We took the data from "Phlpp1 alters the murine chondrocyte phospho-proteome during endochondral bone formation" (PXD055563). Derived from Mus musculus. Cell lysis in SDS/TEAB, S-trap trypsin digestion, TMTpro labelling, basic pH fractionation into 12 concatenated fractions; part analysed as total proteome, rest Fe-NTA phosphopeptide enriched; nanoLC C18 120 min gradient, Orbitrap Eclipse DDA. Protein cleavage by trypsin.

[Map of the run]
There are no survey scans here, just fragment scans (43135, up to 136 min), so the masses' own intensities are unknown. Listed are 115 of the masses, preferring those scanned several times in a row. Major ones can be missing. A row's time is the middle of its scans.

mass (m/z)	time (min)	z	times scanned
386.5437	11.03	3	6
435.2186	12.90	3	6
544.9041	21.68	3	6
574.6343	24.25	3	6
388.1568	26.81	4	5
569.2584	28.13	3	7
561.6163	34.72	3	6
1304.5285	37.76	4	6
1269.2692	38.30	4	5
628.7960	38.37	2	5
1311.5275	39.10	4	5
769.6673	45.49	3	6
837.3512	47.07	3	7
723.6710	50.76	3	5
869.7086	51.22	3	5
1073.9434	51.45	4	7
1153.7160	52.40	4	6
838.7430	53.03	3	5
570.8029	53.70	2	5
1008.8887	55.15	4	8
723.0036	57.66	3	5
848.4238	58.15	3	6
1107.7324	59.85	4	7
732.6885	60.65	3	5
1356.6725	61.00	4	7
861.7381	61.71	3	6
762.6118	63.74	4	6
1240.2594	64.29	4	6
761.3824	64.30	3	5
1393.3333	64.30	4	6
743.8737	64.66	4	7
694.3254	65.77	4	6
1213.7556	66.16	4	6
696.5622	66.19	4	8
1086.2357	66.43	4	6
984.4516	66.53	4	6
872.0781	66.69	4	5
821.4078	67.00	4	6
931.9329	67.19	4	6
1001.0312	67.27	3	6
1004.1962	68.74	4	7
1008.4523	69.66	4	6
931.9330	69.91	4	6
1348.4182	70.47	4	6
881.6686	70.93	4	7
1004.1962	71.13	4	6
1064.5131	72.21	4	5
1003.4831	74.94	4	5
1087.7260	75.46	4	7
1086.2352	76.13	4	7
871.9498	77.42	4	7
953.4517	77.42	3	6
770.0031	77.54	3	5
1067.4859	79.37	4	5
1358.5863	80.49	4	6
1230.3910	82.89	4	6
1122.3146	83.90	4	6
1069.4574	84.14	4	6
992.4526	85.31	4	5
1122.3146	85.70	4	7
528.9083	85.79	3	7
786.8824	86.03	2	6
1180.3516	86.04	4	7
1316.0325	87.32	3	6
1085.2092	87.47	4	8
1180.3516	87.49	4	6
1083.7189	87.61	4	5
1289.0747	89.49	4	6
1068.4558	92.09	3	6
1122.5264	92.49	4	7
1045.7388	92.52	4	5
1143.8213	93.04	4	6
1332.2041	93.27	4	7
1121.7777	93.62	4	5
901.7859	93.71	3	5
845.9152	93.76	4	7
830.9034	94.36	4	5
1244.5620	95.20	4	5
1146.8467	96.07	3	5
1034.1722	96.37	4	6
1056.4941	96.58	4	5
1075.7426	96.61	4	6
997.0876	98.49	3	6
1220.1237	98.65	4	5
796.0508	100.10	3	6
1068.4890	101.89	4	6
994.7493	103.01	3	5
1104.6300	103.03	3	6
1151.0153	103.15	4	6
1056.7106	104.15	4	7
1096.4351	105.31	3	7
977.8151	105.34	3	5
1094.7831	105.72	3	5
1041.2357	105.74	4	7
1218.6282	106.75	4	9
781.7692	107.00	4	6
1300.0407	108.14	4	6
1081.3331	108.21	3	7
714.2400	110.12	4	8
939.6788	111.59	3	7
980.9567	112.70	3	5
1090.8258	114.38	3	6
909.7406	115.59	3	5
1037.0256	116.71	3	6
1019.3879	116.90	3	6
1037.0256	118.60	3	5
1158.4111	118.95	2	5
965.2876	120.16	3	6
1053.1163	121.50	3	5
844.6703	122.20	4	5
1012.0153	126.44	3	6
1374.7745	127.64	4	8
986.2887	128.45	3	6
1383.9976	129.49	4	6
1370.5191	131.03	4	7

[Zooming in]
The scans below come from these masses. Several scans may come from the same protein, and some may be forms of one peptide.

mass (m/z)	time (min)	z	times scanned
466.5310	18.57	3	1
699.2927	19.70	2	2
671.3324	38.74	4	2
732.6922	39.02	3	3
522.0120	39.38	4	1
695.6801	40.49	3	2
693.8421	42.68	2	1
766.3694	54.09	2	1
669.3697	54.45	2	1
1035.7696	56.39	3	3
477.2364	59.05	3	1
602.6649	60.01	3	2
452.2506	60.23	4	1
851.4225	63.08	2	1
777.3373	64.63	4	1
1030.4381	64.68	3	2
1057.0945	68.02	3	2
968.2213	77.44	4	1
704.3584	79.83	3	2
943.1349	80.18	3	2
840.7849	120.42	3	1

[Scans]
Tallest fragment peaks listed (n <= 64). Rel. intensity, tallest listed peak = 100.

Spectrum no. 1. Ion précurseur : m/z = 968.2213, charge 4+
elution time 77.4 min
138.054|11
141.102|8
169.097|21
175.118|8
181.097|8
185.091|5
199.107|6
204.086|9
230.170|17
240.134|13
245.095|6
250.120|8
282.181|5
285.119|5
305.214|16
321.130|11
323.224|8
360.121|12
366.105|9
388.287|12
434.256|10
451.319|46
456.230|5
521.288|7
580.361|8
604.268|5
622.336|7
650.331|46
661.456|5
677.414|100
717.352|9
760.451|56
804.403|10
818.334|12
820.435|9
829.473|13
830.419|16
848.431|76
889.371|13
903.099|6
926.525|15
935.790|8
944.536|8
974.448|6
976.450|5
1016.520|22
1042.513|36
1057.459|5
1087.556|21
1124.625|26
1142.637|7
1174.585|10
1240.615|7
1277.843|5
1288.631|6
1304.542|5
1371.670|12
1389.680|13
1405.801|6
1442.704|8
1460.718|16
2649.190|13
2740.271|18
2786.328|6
Fragment matches:
  451.319 y1
  580.361 y2
  677.414 y3
  1042.513 y6
  1240.615 y8
  434.256 b1
  521.288 b2
  650.331 b3
  848.431 b5
  1016.520 b7
  1087.556 b8
  1174.585 b9
  1288.631 b10
  1389.680 b11
  1460.718 b12
  760.451 y4-H3PO4
  944.536 y6-H3PO4
  1142.637 y8-H3PO4
  830.419 b5-H2O
  1371.670 b11-H2O
  1442.704 b12-H2O
  622.336 a3
  820.435 a5
  141.102 int(PA-CO)
  169.097 int(PA)
  181.097 int(PT-H2O)
  185.091 int(PS)
  199.107 int(PT)
  240.134 int(PAA)
  245.095 int(PM[Oxidation])
  282.181 int(PAL)
  360.121 int(PM[Oxidation]D)
  366.105 int(PST[Phospho])
  305.214 cleaved tag
Proposed peptides:
1) [TMTpro]-ESEPTPAASNTAPM[Oxidation]DTTGAQAPALPTPST[Phospho]PEK[TMTpro] - 98%
From: Heat shock factor protein 1 (Hsf1, P38532)

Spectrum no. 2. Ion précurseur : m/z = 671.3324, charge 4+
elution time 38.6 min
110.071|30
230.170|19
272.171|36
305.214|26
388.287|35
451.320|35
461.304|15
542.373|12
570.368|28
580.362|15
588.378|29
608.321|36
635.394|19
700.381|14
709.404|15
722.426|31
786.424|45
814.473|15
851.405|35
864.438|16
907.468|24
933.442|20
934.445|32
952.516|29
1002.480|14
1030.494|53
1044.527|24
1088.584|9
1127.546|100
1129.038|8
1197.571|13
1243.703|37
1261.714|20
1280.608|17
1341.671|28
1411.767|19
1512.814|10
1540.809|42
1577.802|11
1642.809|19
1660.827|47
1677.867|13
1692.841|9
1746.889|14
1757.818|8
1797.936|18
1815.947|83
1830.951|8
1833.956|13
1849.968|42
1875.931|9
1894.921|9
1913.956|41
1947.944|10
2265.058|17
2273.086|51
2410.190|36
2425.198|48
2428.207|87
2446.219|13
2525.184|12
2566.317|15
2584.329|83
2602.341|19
Fragment matches:
  451.320 y1
  580.362 y2
  709.404 y3
  1002.480 y11^2
  608.321 b3
  851.405 b6
  1411.767 b8
  1540.809 b9
  1677.867 b10
  907.468 y5-H3PO4
  1044.527 y6-H3PO4
  1660.827 b10-NH3
  1746.889 b11-H3PO4
  1875.931 b12-H3PO4
  1512.814 a9
  110.071 H immonium
  305.214 cleaved tag
Proposed peptides:
1) [TMTpro]-TSDAGDQK[TMTpro]EHS[Phospho]EEEK[TMTpro] - 99%
From: ETS-related transcription factor Elf-4 (Elf4, Q9Z2U4)

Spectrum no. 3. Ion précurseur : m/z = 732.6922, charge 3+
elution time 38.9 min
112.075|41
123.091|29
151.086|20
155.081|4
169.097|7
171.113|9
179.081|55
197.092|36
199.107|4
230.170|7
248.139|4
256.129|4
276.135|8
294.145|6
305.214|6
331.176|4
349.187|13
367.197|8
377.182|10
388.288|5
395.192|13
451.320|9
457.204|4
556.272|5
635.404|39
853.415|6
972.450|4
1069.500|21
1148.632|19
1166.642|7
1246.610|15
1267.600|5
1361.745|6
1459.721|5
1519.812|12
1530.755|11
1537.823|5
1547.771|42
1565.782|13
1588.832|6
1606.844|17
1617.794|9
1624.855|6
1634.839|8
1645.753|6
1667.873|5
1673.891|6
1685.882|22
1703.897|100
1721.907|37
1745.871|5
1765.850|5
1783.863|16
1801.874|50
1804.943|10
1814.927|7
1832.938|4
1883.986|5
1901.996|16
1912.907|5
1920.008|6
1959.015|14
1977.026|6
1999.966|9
Fragment matches:
  451.320 y1
  635.404 y3
  1246.610 y9
  1459.721 y11
  1617.794 y13
  1801.874 y15
  1999.966 y17
  197.092 b2
  294.145 b3
  395.192 b4
  1148.632 y9-H3PO4
  1361.745 y11-H3PO4
  1519.812 y13-H3PO4
  1606.844 y14-H3PO4
  1703.897 y15-H3PO4
  1783.863 y15-H2O
  1804.943 y16-H3PO4
  1901.996 y17-H3PO4
  1959.015 y18-H3PO4
  179.081 b2-H2O
  276.135 b3-H2O
  377.182 b4-H2O
  112.075 a1
  169.097 a2
  367.197 a4
  155.081 int(GP)
  171.113 int(PT-CO)
  199.107 int(PT)
  256.129 int(GPT)
  457.204 int(PSGTN)
  556.272 int(PSGTNV)
  305.214 cleaved tag
Proposed peptides:
1) [Acetyl]-PGPTPSGTNVGSSGRS[Phospho]PSK[TMTpro] - 80%
2) [Acetyl]-PGPTPSGTNVGSS[Phospho]GRSPSK[TMTpro] - 10%
3) [Acetyl]-PGPTPSGTNVGS[Phospho]SGRSPSK[TMTpro] - 5%
The peaks do not settle the modification site.
From: Protein transport protein Sec61 subunit beta (Sec61b, Q9CQS8)

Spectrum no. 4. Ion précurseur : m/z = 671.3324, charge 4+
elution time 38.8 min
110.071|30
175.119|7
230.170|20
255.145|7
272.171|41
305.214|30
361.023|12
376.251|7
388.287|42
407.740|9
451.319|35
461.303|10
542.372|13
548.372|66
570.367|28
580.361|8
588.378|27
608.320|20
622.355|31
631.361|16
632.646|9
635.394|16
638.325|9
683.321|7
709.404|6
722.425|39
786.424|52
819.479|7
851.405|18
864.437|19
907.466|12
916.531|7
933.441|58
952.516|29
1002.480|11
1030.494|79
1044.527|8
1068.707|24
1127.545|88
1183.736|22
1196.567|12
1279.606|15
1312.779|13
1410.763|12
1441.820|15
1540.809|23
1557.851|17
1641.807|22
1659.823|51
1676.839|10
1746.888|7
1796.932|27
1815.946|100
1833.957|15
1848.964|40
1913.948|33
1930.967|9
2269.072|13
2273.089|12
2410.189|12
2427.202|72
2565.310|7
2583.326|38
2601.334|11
The same precursor as scan 2 and at about the same time. Shared peaks include scan 2's b3, b6, b9, y1, y2, y3 and y11^2.
Fragment matches:
  451.319 y1
  580.361 y2
  709.404 y3
  1002.480 y11^2
  608.320 b3
  851.405 b6
  1540.809 b9
  907.466 y5-H3PO4
  1044.527 y6-H3PO4
  1848.964 y10-H3PO4
  1746.888 b11-H3PO4
  110.071 H immonium
  305.214 cleaved tag
Proposed peptides:
1) [TMTpro]-TSDAGDQK[TMTpro]EHS[Phospho]EEEK[TMTpro] - 90%
From: ETS-related transcription factor Elf-4 (Elf4, Q9Z2U4)

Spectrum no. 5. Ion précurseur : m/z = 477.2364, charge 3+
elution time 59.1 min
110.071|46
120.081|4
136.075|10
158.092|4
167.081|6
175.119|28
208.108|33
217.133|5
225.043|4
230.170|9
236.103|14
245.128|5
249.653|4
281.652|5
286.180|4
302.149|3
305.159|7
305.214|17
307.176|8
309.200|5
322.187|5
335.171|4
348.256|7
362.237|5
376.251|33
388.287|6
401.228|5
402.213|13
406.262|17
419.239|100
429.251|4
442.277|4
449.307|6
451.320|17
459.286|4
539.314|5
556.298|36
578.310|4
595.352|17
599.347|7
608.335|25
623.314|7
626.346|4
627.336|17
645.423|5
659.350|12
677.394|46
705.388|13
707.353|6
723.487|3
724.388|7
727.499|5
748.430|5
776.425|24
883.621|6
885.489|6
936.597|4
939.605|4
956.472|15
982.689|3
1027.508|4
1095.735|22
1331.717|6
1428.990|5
Fragment matches:
  175.119 y1
  322.187 y2
  419.239 y3
  556.298 y4
  627.336 y5
  724.388 y6
  376.251 b1
  539.314 b2
  158.092 y1-NH3
  305.159 y2-NH3
  401.228 y3-H2O
  402.213 y3-NH3
  956.472 y8-H3PO4
  608.335 b3-H3PO4
  705.388 b4-H3PO4
  776.425 b5-H3PO4
  348.256 a1
  217.133 int(PF-CO)
  245.128 int(PF)
  110.071 H immonium
  120.081 F immonium
  136.075 Y immonium
  305.214 cleaved tag
Proposed peptides:
1) [TMTpro]-AYS[Phospho]PAHPFR - 99%
From: E3 ubiquitin-protein ligase ZNRF3 (Znrf3, Q5SSZ7)

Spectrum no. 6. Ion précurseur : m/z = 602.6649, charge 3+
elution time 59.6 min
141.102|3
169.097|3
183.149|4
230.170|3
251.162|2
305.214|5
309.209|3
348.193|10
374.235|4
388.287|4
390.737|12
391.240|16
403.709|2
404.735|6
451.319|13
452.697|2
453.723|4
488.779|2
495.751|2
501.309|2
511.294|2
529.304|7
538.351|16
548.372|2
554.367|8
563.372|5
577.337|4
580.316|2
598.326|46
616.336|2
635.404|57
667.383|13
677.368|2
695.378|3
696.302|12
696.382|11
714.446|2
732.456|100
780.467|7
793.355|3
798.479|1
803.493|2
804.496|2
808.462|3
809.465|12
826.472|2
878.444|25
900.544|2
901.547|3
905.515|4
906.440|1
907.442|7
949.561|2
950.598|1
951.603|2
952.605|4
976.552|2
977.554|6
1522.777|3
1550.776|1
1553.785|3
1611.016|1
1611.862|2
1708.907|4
Fragment matches:
  451.319 y1
  538.351 y2
  635.404 y3
  732.456 y4
  803.493 y5
  900.544 y6
  529.304 b2
  696.302 b3
  793.355 b4
  906.440 b5
  453.723 b5^2
  714.446 y4-H2O
  511.294 b2-H2O
  598.326 b3-H3PO4
  695.378 b4-H3PO4
  348.193 b4-H3PO4^2
  808.462 b5-H3PO4
  404.735 b5-H3PO4^2
  905.515 b6-H3PO4
  976.552 b7-H3PO4
  488.779 b7-H3PO4^2
  501.309 a2
  878.444 a5
  141.102 int(PA-CO)
  169.097 int(PA)
  305.214 cleaved tag
Proposed peptides:
1) [TMTpro]-SHS[Phospho]PLPAPPSK[TMTpro] - 98%
From: Serine/arginine-rich splicing factor 6 (Srsf6, Q3TWW8)

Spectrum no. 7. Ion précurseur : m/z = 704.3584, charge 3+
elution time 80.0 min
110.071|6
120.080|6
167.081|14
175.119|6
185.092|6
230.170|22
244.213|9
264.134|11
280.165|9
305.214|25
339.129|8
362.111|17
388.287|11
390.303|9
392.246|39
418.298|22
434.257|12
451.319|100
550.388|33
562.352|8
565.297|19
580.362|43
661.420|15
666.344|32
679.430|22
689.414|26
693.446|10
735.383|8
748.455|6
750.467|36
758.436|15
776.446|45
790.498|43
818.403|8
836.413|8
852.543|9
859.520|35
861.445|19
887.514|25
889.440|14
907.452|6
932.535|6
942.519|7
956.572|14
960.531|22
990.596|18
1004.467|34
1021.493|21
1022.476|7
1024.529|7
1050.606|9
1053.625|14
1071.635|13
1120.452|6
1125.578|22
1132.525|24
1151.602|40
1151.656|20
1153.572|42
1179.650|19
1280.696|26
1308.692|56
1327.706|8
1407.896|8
Fragment matches:
  451.319 y1
  550.388 y2
  679.430 y3
  750.467 y4
  434.257 b1
  565.297 b2
  666.344 b3
  1120.452 b7
  661.420 y3-H2O
  836.413 b5-H3PO4
  907.452 b6-H3PO4
  1022.476 b7-H3PO4
  305.214 cleaved tag
Proposed peptides:
1) [TMTpro]-EMTT[Phospho]SADQIAEVK[TMTpro] - 60%
2) [TMTpro]-EMTTS[Phospho]ADQIAEVK[TMTpro] - 35%
The peaks do not settle the modification site.
From: Protein phosphatase Slingshot homolog 2 (Ssh2, Q5SW75)

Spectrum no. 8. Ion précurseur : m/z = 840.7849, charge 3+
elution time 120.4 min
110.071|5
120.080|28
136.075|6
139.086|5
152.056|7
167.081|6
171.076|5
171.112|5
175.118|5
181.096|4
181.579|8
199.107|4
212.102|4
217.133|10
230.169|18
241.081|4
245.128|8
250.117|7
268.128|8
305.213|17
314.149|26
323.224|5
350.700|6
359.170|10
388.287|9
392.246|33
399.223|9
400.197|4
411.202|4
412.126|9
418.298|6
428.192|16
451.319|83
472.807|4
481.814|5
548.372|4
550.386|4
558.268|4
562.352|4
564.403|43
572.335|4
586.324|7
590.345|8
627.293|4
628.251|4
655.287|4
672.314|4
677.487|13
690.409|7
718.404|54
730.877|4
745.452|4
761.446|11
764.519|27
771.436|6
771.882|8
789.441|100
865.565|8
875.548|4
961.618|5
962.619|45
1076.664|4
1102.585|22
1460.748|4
Fragment matches:
  451.319 y1
  564.403 y2
  677.487 y3
  764.519 y4
  865.565 y5
  962.619 y6
  481.814 y6^2
  1076.664 y7
  392.246 b1
  590.345 b3
  718.404 b4
  789.441 b5
  472.807 y6-H2O^2
  572.335 b3-H2O
  771.436 b5-H2O
  1102.585 b8-H3PO4
  1460.748 b11-H3PO4
  562.352 a3
  690.409 a4
  761.446 a5
  171.112 int(PT-CO)
  181.096 int(PT-H2O)
  199.107 int(PT)
  212.102 int(NP)
  217.133 int(PF-CO)
  245.128 int(PF)
  359.170 int(PFN)
  399.223 int(PTSL)
  412.126 int(PFS[Phospho])
  120.080 F immonium
  305.213 cleaved tag
Proposed peptides:
1) [TMTpro]-SPTQAPFS[Phospho]PFNPTSLIK[TMTpro] - 99%
From: ETS-related transcription factor Elf-4 (Elf4, Q9Z2U4)

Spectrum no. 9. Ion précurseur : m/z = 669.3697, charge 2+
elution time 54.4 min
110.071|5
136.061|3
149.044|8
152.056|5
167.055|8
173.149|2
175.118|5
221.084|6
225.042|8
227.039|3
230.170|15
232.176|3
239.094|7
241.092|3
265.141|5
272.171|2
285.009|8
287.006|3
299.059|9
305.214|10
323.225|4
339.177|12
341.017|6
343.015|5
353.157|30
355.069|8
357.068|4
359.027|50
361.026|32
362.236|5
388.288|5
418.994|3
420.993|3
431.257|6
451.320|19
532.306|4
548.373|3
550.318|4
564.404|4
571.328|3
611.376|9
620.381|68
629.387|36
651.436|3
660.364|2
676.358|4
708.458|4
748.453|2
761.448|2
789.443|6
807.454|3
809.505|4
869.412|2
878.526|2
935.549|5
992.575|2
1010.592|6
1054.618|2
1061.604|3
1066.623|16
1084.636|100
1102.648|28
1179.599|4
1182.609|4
Fragment matches:
  451.320 y1
  564.404 y2
  651.436 y3
  708.458 y4
  809.505 y5
  362.236 b1
  878.526 y6-H3PO4
  431.257 b2-H3PO4
  532.306 b3-H3PO4
  676.358 b5-H3PO4
  789.443 b6-H3PO4
  869.412 b6-H2O
  620.381 p-H3PO4^2
  660.364 p-H2O^2
  305.214 cleaved tag
Proposed peptides:
1) [TMTpro]-GS[Phospho]TGSLK[TMTpro] - 98%
From: Isoform 10 of Calmodulin-regulated spectrin-associated protein 3 (Camsap3, Q80VC9-10) (or a close relative)

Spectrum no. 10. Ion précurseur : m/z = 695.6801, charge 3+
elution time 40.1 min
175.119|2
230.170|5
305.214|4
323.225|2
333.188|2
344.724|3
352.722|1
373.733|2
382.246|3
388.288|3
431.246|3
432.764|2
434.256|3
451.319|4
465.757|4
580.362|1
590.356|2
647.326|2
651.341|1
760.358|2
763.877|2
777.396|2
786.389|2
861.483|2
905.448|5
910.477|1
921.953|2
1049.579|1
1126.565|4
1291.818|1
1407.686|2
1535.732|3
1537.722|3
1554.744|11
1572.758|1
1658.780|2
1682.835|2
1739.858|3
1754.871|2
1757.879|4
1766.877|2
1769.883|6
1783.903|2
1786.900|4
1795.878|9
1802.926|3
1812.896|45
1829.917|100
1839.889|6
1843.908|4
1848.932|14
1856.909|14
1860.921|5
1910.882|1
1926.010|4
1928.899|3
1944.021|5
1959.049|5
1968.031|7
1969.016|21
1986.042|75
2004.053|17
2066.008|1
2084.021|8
Fragment matches:
  451.319 y1
  580.362 y2
  910.477 y5
  434.256 b1
  590.356 b2
  373.733 b3^2
  861.483 b4
  431.246 b4^2
  1126.565 y7-H3PO4
  777.396 y10-H3PO4^2
  465.757 b5-H3PO4^2
  647.326 b8-H3PO4^2
  1407.686 b9-H3PO4
  305.214 cleaved tag
Proposed peptides:
1) [TMTpro]-ERRDS[Phospho]FSENEK[TMTpro] - 90%
From: Pre-mRNA-splicing factor CWC22 homolog (Cwc22, Q8C5N3)

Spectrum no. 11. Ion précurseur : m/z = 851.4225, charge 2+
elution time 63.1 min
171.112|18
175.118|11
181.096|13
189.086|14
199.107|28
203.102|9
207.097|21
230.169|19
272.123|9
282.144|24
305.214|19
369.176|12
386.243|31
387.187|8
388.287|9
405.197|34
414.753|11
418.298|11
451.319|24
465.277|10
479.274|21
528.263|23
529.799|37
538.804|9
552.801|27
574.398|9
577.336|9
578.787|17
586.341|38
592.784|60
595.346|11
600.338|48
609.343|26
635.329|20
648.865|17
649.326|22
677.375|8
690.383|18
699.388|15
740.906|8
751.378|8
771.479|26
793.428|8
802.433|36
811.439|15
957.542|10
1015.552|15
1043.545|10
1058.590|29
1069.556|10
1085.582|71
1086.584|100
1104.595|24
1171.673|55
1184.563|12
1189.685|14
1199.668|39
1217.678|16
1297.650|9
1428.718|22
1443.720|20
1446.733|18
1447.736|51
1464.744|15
Fragment matches:
  207.097 y2
  405.197 y4
  418.298 b1
  574.398 b2
  528.263 b6^2
  1184.563 b7
  592.784 b7^2
  1297.650 b8
  649.326 b8^2
  189.086 y2-H2O
  387.187 y4-H2O
  771.479 b4-H3PO4
  957.542 b6-H3PO4
  479.274 b6-H3PO4^2
  1086.584 b7-H3PO4
  1199.668 b8-H3PO4
  600.338 b8-H3PO4^2
  648.865 b9-H3PO4^2
  699.388 b10-H3PO4^2
  802.433 p-H3PO4^2
  305.214 cleaved tag
Proposed peptides:
1) [TMTpro]-LRQS[Phospho]GEELPTTS - 99%
From: Sperm-associated antigen 7 (Spag7, Q7TNE3)

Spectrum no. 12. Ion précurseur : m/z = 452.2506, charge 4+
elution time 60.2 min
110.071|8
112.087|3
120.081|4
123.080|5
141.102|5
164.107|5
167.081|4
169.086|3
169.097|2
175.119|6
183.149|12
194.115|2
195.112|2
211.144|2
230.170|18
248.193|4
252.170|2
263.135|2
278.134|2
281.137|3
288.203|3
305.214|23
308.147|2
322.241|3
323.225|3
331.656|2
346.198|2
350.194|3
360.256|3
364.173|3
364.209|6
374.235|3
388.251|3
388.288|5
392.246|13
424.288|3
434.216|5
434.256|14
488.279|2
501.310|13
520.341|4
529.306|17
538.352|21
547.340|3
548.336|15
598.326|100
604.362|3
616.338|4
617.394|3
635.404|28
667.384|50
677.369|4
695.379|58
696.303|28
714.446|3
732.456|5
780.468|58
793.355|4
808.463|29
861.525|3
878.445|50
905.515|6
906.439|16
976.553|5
Same neutral mass as scan 6, in a different charge state. The peaks in common include that scan's b2, b3, b4, b5, y2, y3 and y4.
Fragment matches:
  538.352 y2
  635.404 y3
  732.456 y4
  392.246 b1
  529.306 b2
  696.303 b3
  793.355 b4
  906.439 b5
  520.341 y2-H2O
  617.394 y3-H2O
  714.446 y4-H2O
  598.326 b3-H3PO4
  695.379 b4-H3PO4
  808.463 b5-H3PO4
  905.515 b6-H3PO4
  976.553 b7-H3PO4
  501.310 a2
  878.445 a5
  141.102 int(PA-CO)
  169.097 int(PA)
  183.149 int(PL-CO)
  195.112 int(PP)
  211.144 int(PL)
  110.071 H immonium
  305.214 cleaved tag
Proposed peptides:
1) [TMTpro]-SHS[Phospho]PLPAPPSK[TMTpro] - 99%
From: Serine/arginine-rich splicing factor 6 (Srsf6, Q3TWW8)

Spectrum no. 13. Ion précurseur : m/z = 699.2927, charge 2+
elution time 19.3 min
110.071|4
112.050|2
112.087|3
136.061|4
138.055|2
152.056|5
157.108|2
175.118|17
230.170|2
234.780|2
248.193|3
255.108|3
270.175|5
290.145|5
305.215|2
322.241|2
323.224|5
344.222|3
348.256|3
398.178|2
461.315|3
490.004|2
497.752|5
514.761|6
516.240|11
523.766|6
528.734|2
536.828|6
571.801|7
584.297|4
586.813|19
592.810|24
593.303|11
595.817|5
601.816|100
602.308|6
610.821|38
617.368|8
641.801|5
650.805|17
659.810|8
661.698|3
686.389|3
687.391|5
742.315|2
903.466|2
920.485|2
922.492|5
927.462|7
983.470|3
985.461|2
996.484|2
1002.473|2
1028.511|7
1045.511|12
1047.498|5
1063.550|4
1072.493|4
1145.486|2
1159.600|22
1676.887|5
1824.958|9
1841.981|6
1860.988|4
Fragment matches:
  175.118 y1
  290.145 y2
  516.240 y4
  461.315 b1
  157.108 y1-H2O
  617.368 b3-H3PO4
  112.087 R-NH3 immonium
  305.215 cleaved tag
Proposed peptides:
1) [TMTpro]-RSS[Phospho]S[Phospho]PEDR - 50%
2) [TMTpro]-RS[Phospho]SS[Phospho]PEDR - 40%
The peaks do not settle the modification site.
From: Pre-mRNA-splicing factor CWC22 homolog (Cwc22, Q8C5N3)

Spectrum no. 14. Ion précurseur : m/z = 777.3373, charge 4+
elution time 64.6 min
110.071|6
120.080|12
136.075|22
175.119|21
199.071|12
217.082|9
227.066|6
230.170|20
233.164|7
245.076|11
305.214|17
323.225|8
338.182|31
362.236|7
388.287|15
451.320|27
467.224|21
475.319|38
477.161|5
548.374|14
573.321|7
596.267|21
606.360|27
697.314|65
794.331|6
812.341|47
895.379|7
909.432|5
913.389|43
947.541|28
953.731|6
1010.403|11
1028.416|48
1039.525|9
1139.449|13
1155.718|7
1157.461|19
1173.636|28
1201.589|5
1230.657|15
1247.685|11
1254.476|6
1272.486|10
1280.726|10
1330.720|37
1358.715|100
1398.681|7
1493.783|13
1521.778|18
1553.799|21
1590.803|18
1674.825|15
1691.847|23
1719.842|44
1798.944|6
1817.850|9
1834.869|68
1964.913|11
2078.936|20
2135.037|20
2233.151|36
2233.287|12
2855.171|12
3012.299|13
Fragment matches:
  175.119 y1
  338.182 y2
  467.224 y3
  596.267 y4
  697.314 y5
  812.341 y6
  913.389 y7
  1028.416 y8
  1157.461 y9
  1272.486 y10
  362.236 b1
  475.319 b2
  606.360 b3
  947.541 b7
  794.331 y6-H2O
  895.379 y7-H2O
  1010.403 y8-H2O
  1139.449 y9-H2O
  1254.476 y10-H2O
  136.075 Y immonium
  305.214 cleaved tag
Proposed peptides:
1) [TMTpro]-GLMAGGRP[Oxidation]EGQY[Phospho]SEDEDTDTEEYR at M+1 - 85%
From: Chaperone Ric-8A (Ric8a, Q3TIR3)

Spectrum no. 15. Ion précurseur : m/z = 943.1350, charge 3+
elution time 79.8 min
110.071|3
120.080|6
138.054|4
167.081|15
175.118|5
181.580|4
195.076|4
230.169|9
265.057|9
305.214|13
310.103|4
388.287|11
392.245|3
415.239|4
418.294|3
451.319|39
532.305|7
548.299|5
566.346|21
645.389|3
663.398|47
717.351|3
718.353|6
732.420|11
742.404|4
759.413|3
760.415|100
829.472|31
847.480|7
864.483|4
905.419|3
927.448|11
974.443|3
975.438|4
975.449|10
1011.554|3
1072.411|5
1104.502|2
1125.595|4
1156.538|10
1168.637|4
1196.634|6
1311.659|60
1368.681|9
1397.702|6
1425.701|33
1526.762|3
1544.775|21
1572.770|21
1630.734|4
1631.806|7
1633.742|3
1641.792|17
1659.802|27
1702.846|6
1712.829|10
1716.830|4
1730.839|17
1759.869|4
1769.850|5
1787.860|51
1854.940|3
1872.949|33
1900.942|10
Fragment matches:
  451.319 y1
  566.346 y2
  663.398 y3
  927.448 y5
  864.483 b5
  1011.554 b6
  1125.595 b8
  1196.634 b9
  1311.659 b10
  1368.681 b11
  1425.701 b12
  1572.770 b13
  1659.802 b14
  1730.839 b15
  1787.860 b16
  1900.942 b17
  645.389 y3-H2O
  732.420 y4-H3PO4
  829.472 y5-H3PO4
  415.239 y5-H3PO4^2
  1641.792 b14-H2O
  1712.829 b15-H2O
  1769.850 b16-H2O
  1168.637 a9
  1397.702 a12
  1544.775 a13
  1631.806 a14
  1702.846 a15
  1759.869 a16
  1872.949 a17
  265.057 int(PS[Phospho])
  120.080 F immonium
  305.214 cleaved tag
Proposed peptides:
1) [TMTpro]-RQSSTFGGADGGFSAGIPS[Phospho]PDK[TMTpro] - 99%
From: UV radiation resistance-associated protein (Uvrag, Q8K245)

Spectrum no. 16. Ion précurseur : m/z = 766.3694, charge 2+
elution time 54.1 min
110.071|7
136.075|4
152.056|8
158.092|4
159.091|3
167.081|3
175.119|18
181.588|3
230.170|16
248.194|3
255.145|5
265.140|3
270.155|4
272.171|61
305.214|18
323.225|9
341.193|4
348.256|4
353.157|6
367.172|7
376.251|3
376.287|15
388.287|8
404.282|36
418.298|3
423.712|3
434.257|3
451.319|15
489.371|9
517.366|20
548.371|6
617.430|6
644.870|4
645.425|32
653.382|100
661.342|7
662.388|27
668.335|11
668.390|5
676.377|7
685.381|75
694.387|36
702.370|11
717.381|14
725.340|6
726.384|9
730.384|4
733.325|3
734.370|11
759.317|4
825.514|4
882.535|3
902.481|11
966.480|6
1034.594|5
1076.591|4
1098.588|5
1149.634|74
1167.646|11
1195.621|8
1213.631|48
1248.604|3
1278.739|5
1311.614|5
Fragment matches:
  175.119 y1
  272.171 y2
  404.282 b1
  517.366 b2
  645.425 b3
  158.092 y1-NH3
  255.145 y2-NH3
  341.193 y3-H3PO4
  825.514 b5-CH4SO
  882.535 b6-CH4SO
  376.287 a1
  489.371 a2
  617.430 a3
  717.381 p-H3PO4^2
  734.370 p-CH4SO^2
  305.214 cleaved tag
Proposed peptides:
1) [TMTpro]-VIQPM[Oxidation]GM[Oxidation]S[Phospho]PR - 99%
From: Chaperone Ric-8A (Ric8a, Q3TIR3)

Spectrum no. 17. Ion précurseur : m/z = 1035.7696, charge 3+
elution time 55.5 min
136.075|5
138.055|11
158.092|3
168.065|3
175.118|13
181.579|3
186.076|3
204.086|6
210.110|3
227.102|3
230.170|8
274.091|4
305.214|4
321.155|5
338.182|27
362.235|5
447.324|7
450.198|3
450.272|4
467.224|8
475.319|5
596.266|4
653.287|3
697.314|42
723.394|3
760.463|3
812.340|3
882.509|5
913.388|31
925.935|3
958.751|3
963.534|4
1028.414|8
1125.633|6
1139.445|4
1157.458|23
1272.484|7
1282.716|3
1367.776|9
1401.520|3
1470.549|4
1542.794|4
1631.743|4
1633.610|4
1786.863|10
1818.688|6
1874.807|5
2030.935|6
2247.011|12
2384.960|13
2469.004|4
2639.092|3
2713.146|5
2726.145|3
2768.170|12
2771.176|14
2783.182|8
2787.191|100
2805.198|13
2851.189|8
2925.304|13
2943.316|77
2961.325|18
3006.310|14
Fragment matches:
  175.118 y1
  338.182 y2
  467.224 y3
  596.266 y4
  697.314 y5
  812.340 y6
  913.388 y7
  1028.414 y8
  1157.458 y9
  1272.484 y10
  1401.520 y11
  362.235 b1
  475.319 b2
  963.534 b7
  2639.092 b21
  158.092 y1-NH3
  321.155 y2-NH3
  450.198 y3-NH3
  1139.445 y9-H2O
  1470.549 y12-H3PO4
  1633.610 y13-H3PO4
  1818.688 y15-H3PO4
  1125.633 b9-CH4SO
  925.935 b15-H3PO4^2
  447.324 a2
  136.075 Y immonium
  305.214 cleaved tag
Proposed peptides:
1) [TMTpro]-GLM[Oxidation]AGGRPEGQYS[Phospho]EDEDTDTEEYR - 99%
From: Chaperone Ric-8A (Ric8a, Q3TIR3)

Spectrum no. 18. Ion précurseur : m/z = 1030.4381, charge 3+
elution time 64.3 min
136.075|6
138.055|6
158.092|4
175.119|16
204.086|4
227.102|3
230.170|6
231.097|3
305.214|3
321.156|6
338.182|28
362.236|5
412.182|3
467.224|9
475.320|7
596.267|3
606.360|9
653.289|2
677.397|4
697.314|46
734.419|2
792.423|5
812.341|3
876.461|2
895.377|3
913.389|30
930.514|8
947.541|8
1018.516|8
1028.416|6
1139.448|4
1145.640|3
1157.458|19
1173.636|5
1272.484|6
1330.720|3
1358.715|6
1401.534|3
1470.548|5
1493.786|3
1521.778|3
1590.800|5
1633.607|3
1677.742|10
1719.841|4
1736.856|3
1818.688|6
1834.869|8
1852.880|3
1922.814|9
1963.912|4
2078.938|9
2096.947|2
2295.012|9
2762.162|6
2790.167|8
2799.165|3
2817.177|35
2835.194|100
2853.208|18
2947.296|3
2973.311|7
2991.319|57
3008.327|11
Compared with scan 17, this peptide measures about 15.99 Da lighter. The peaks in common include that scan's y4, y5, y6, y7, y8, y9, y10 and y11. Shifted by that mass: that scan's b7 to 947.541.
Fragment matches:
  175.119 y1
  338.182 y2
  467.224 y3
  596.267 y4
  697.314 y5
  812.341 y6
  913.389 y7
  1028.416 y8
  1157.458 y9
  1272.484 y10
  1401.534 y11
  362.236 b1
  475.320 b2
  606.360 b3
  677.397 b4
  734.419 b5
  947.541 b7
  1173.636 b9
  1358.715 b11
  1521.778 b12
  158.092 y1-NH3
  321.156 y2-NH3
  895.377 y7-H2O
  1139.448 y9-H2O
  1470.548 y12-H3PO4
  1633.607 y13-H3PO4
  1818.688 y15-H3PO4
  930.514 b7-NH3
  1590.800 b13-H3PO4
  1719.841 b14-H3PO4
  1834.869 b15-H3PO4
  1963.912 b16-H3PO4
  2078.938 b17-H3PO4
  2295.012 b19-H3PO4
  1145.640 a9
  1330.720 a11
  1493.786 a12
  227.102 int(PE)
  231.097 int(TE)
  412.182 int(PEGQ)
  136.075 Y immonium
  305.214 cleaved tag
Proposed peptides:
1) [TMTpro]-GLMAGGRPEGQYS[Phospho]EDEDTDTEEYR - 99%
From: Chaperone Ric-8A (Ric8a, Q3TIR3)

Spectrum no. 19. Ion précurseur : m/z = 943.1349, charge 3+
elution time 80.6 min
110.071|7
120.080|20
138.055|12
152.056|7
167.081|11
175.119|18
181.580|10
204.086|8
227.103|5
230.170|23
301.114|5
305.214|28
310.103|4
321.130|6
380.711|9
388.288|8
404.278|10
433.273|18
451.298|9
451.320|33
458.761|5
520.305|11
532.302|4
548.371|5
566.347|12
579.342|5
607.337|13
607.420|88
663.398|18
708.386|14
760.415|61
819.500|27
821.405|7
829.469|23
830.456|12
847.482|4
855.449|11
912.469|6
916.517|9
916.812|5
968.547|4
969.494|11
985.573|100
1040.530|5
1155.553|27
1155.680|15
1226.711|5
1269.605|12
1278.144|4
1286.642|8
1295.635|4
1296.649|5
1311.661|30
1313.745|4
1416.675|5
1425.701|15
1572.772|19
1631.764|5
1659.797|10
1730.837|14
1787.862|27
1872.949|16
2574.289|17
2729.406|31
Same precursor as scan 15. Recurring here: that scan's b12, b13, b14, b15, b16, y1, y2 and y3.
Fragment matches:
  451.320 y1
  566.347 y2
  663.398 y3
  1040.530 y6
  1631.764 y13
  1311.661 b10
  1425.701 b12
  1572.772 b13
  1659.797 b14
  1730.837 b15
  1787.862 b16
  829.469 y5-H3PO4
  821.405 b14-H2O^2
  301.114 int(GGAD)
  120.080 F immonium
  305.214 cleaved tag
Proposed peptides:
1) [TMTpro]-RQSSTFGGADGGFSAGIPS[Phospho]PDK[TMTpro] - 80%
2) [TMTpro]-RQSSTFGGADGGFS[Phospho]AGIPSPDK[TMTpro] - 20%
The peaks do not settle the modification site.
From: UV radiation resistance-associated protein (Uvrag, Q8K245)

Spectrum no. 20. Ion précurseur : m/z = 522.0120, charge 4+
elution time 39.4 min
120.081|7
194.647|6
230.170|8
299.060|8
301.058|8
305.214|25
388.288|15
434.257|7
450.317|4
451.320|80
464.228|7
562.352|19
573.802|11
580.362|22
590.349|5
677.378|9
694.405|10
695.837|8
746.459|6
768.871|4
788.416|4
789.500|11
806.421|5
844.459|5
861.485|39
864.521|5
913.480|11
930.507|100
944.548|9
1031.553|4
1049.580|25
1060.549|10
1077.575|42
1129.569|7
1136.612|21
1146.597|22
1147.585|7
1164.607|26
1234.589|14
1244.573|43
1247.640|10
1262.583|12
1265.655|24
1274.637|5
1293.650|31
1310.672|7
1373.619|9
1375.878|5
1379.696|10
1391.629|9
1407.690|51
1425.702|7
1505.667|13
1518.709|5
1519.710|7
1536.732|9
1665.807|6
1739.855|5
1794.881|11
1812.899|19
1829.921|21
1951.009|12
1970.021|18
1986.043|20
Same neutral mass as scan 10, at another charge. Recurring here: that scan's b1, b4, y1 and y2.
Fragment matches:
  451.320 y1
  580.362 y2
  694.405 y3
  434.257 b1
  746.459 b3
  861.485 b4
  1262.583 b7
  1391.629 b8
  1505.667 b9
  562.352 y2-H2O
  677.378 y3-NH3
  806.421 y4-NH3
  844.459 b4-NH3
  930.507 b5-H3PO4
  1077.575 b6-H3PO4
  1164.607 b7-H3PO4
  1244.573 b7-H2O
  1293.650 b8-H3PO4
  1373.619 b8-H2O
  1407.690 b9-H3PO4
  1536.732 b10-H3PO4
  768.871 b10-H3PO4^2
  1234.589 a7
  120.081 F immonium
  305.214 cleaved tag
Proposed peptides:
1) [TMTpro]-ERRDS[Phospho]FSENEK[TMTpro] - 70%
2) [TMTpro]-ERRDSFS[Phospho]ENEK[TMTpro] - 30%
The peaks do not settle the modification site.
From: Pre-mRNA-splicing factor CWC22 homolog (Cwc22, Q8C5N3)

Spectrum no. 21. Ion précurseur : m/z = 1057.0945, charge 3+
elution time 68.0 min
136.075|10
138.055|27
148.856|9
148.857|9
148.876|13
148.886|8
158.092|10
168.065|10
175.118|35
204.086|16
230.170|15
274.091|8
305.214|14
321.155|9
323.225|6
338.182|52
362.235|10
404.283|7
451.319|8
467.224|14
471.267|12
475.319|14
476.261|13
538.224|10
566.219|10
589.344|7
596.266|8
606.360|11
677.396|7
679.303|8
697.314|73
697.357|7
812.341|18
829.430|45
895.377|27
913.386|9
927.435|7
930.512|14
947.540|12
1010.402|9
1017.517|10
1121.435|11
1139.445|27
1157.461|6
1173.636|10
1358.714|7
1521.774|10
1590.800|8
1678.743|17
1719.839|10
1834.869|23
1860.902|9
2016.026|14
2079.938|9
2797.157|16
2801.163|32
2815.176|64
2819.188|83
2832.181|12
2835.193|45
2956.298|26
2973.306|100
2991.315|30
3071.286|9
Against scan 18, this peptide measures about 79.97 Da heavier. Recurring here: scan 18's b11, b12, y1, y2, y3, y4, y5 and y6.
Fragment matches:
  175.118 y1
  338.182 y2
  467.224 y3
  596.266 y4
  697.314 y5
  812.341 y6
  362.235 b1
  475.319 b2
  606.360 b3
  677.396 b4
  947.540 b7
  1173.636 b9
  1358.714 b11
  1521.774 b12
  158.092 y1-NH3
  321.155 y2-NH3
  679.303 y5-H2O
  895.377 y7-H3PO4
  1010.402 y8-H3PO4
  1139.445 y9-H3PO4
  930.512 b7-NH3
  1590.800 b13-H3PO4
  1719.839 b14-H3PO4
  1834.869 b15-H3PO4
  136.075 Y immonium
  305.214 cleaved tag
Proposed peptides:
1) [TMTpro]-GLMAGGRPEGQYS[Phospho]EDEDT[Phospho]DTEEYR - 99%
From: Chaperone Ric-8A (Ric8a, Q3TIR3)

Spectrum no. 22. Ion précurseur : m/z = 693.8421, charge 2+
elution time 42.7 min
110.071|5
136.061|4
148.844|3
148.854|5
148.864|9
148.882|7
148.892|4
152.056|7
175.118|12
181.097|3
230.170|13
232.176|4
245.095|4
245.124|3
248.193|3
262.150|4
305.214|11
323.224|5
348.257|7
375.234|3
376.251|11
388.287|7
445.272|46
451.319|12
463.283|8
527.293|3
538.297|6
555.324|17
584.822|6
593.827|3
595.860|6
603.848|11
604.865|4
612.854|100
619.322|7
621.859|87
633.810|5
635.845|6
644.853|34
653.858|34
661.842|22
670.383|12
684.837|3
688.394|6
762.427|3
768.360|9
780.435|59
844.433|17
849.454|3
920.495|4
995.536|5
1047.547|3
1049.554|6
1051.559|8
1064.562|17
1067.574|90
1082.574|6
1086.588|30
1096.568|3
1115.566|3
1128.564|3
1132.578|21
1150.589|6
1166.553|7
Fragment matches:
  175.118 y1
  262.150 y2
  375.234 y3
  619.322 y5
  844.433 y7
  376.251 b1
  768.360 b4
  245.124 y2-NH3
  555.324 y5-CH4SO
  780.435 y7-CH4SO
  445.272 b2-H3PO4
  670.383 b4-H3PO4
  348.257 a1
  644.853 p-H3PO4^2
  661.842 p-CH4SO^2
  684.837 p-H2O^2
  305.214 cleaved tag
Proposed peptides:
1) [TMTpro]-AS[Phospho]PQPM[Oxidation]ISR - 99%
From: SLAIN motif-containing protein 2 (Slain2, Q8CI08)

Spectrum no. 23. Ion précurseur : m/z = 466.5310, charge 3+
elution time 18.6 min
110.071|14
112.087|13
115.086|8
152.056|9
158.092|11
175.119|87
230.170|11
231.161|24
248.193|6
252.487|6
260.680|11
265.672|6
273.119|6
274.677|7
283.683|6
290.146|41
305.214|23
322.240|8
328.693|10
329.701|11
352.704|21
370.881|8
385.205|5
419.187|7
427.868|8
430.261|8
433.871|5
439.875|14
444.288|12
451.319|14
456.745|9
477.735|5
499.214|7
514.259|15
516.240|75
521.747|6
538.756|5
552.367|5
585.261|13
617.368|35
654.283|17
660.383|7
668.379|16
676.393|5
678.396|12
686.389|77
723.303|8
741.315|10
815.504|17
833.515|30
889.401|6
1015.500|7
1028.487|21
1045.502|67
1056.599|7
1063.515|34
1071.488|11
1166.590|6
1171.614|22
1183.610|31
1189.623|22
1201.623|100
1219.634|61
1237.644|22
Fragment matches:
  175.119 y1
  290.146 y2
  419.187 y3
  516.240 y4
  231.161 b1^2
  274.677 b2^2
  158.092 y1-NH3
  273.119 y2-NH3
  499.214 y4-NH3
  585.261 y5-H3PO4
  265.672 b2-H2O^2
  617.368 b3-H3PO4
  433.871 p-H3PO4^3
  112.087 R-NH3 immonium
  305.214 cleaved tag
Proposed peptides:
1) [TMTpro]-RSS[Phospho]S[Phospho]PEDR - 70%
2) [TMTpro]-RS[Phospho]SS[Phospho]PEDR - 30%
The peaks do not settle the modification site.
From: Pre-mRNA-splicing factor CWC22 homolog (Cwc22, Q8C5N3)

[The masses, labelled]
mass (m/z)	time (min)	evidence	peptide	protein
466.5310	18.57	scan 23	[TMTpro]-RSS[Phospho]S[Phospho]PEDR (site uncertain)	Cwc22
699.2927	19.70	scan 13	[TMTpro]-RSS[Phospho]S[Phospho]PEDR (site uncertain)	Cwc22
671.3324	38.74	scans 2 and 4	[TMTpro]-TSDAGDQK[TMTpro]EHS[Phospho]EEEK[TMTpro]	Elf4
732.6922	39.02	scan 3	[Acetyl]-PGPTPSGTNVGSSGRS[Phospho]PSK[TMTpro] (site uncertain)	Sec61b
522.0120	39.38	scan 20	[TMTpro]-ERRDS[Phospho]FSENEK[TMTpro] (site uncertain)	Cwc22
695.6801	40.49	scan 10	[TMTpro]-ERRDS[Phospho]FSENEK[TMTpro]	Cwc22
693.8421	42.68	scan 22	[TMTpro]-AS[Phospho]PQPM[Oxidation]ISR	Slain2
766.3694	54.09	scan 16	[TMTpro]-VIQPM[Oxidation]GM[Oxidation]S[Phospho]PR	Ric8a
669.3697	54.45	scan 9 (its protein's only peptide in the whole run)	[TMTpro]-GS[Phospho]TGSLK[TMTpro]	Camsap3 (or a close relative) (rests on one peptide)
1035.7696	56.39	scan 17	[TMTpro]-GLM[Oxidation]AGGRPEGQYS[Phospho]EDEDTDTEEYR	Ric8a
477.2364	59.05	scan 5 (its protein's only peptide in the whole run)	[TMTpro]-AYS[Phospho]PAHPFR	Znrf3 (rests on one peptide)
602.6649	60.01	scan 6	[TMTpro]-SHS[Phospho]PLPAPPSK[TMTpro]	Srsf6
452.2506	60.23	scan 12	[TMTpro]-SHS[Phospho]PLPAPPSK[TMTpro]	Srsf6
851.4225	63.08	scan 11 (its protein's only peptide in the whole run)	[TMTpro]-LRQS[Phospho]GEELPTTS	Spag7 (rests on one peptide)
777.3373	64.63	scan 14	[TMTpro]-GLMAGGRP[Oxidation]EGQY[Phospho]SEDEDTDTEEYR at M+1	Ric8a
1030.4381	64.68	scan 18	[TMTpro]-GLMAGGRPEGQYS[Phospho]EDEDTDTEEYR	Ric8a
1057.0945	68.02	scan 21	[TMTpro]-GLMAGGRPEGQYS[Phospho]EDEDT[Phospho]DTEEYR	Ric8a
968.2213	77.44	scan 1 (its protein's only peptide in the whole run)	[TMTpro]-ESEPTPAASNTAPM[Oxidation]DTTGAQAPALPTPST[Phospho]PEK[TMTpro]	Hsf1 (rests on one peptide)
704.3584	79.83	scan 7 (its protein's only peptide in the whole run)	[TMTpro]-EMTT[Phospho]SADQIAEVK[TMTpro] (site uncertain)	Ssh2 (rests on one peptide)
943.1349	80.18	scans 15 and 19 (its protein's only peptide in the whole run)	[TMTpro]-RQSSTFGGADGGFSAGIPS[Phospho]PDK[TMTpro]	Uvrag (rests on one peptide)
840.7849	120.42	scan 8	[TMTpro]-SPTQAPFS[Phospho]PFNPTSLIK[TMTpro]	Elf4

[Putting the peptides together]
- Scans 2, 4 and 8: 2 peptides of ETS-related transcription factor Elf-4 (Elf4, Q9Z2U4). These scans cover residues 146-160 and 633-649 of its 655 residues.
- Scans 10, 13, 20 and 23: 2 peptides of Pre-mRNA-splicing factor CWC22 homolog (Cwc22, Q8C5N3). These scans cover residues 24-31 and 825-835 of its 908 residues.
- Scans 14, 16, 17, 18 and 21: 2 peptides of Chaperone Ric-8A (Ric8a, Q3TIR3). These scans cover residues 423-446 and 494-503 of its 530 residues.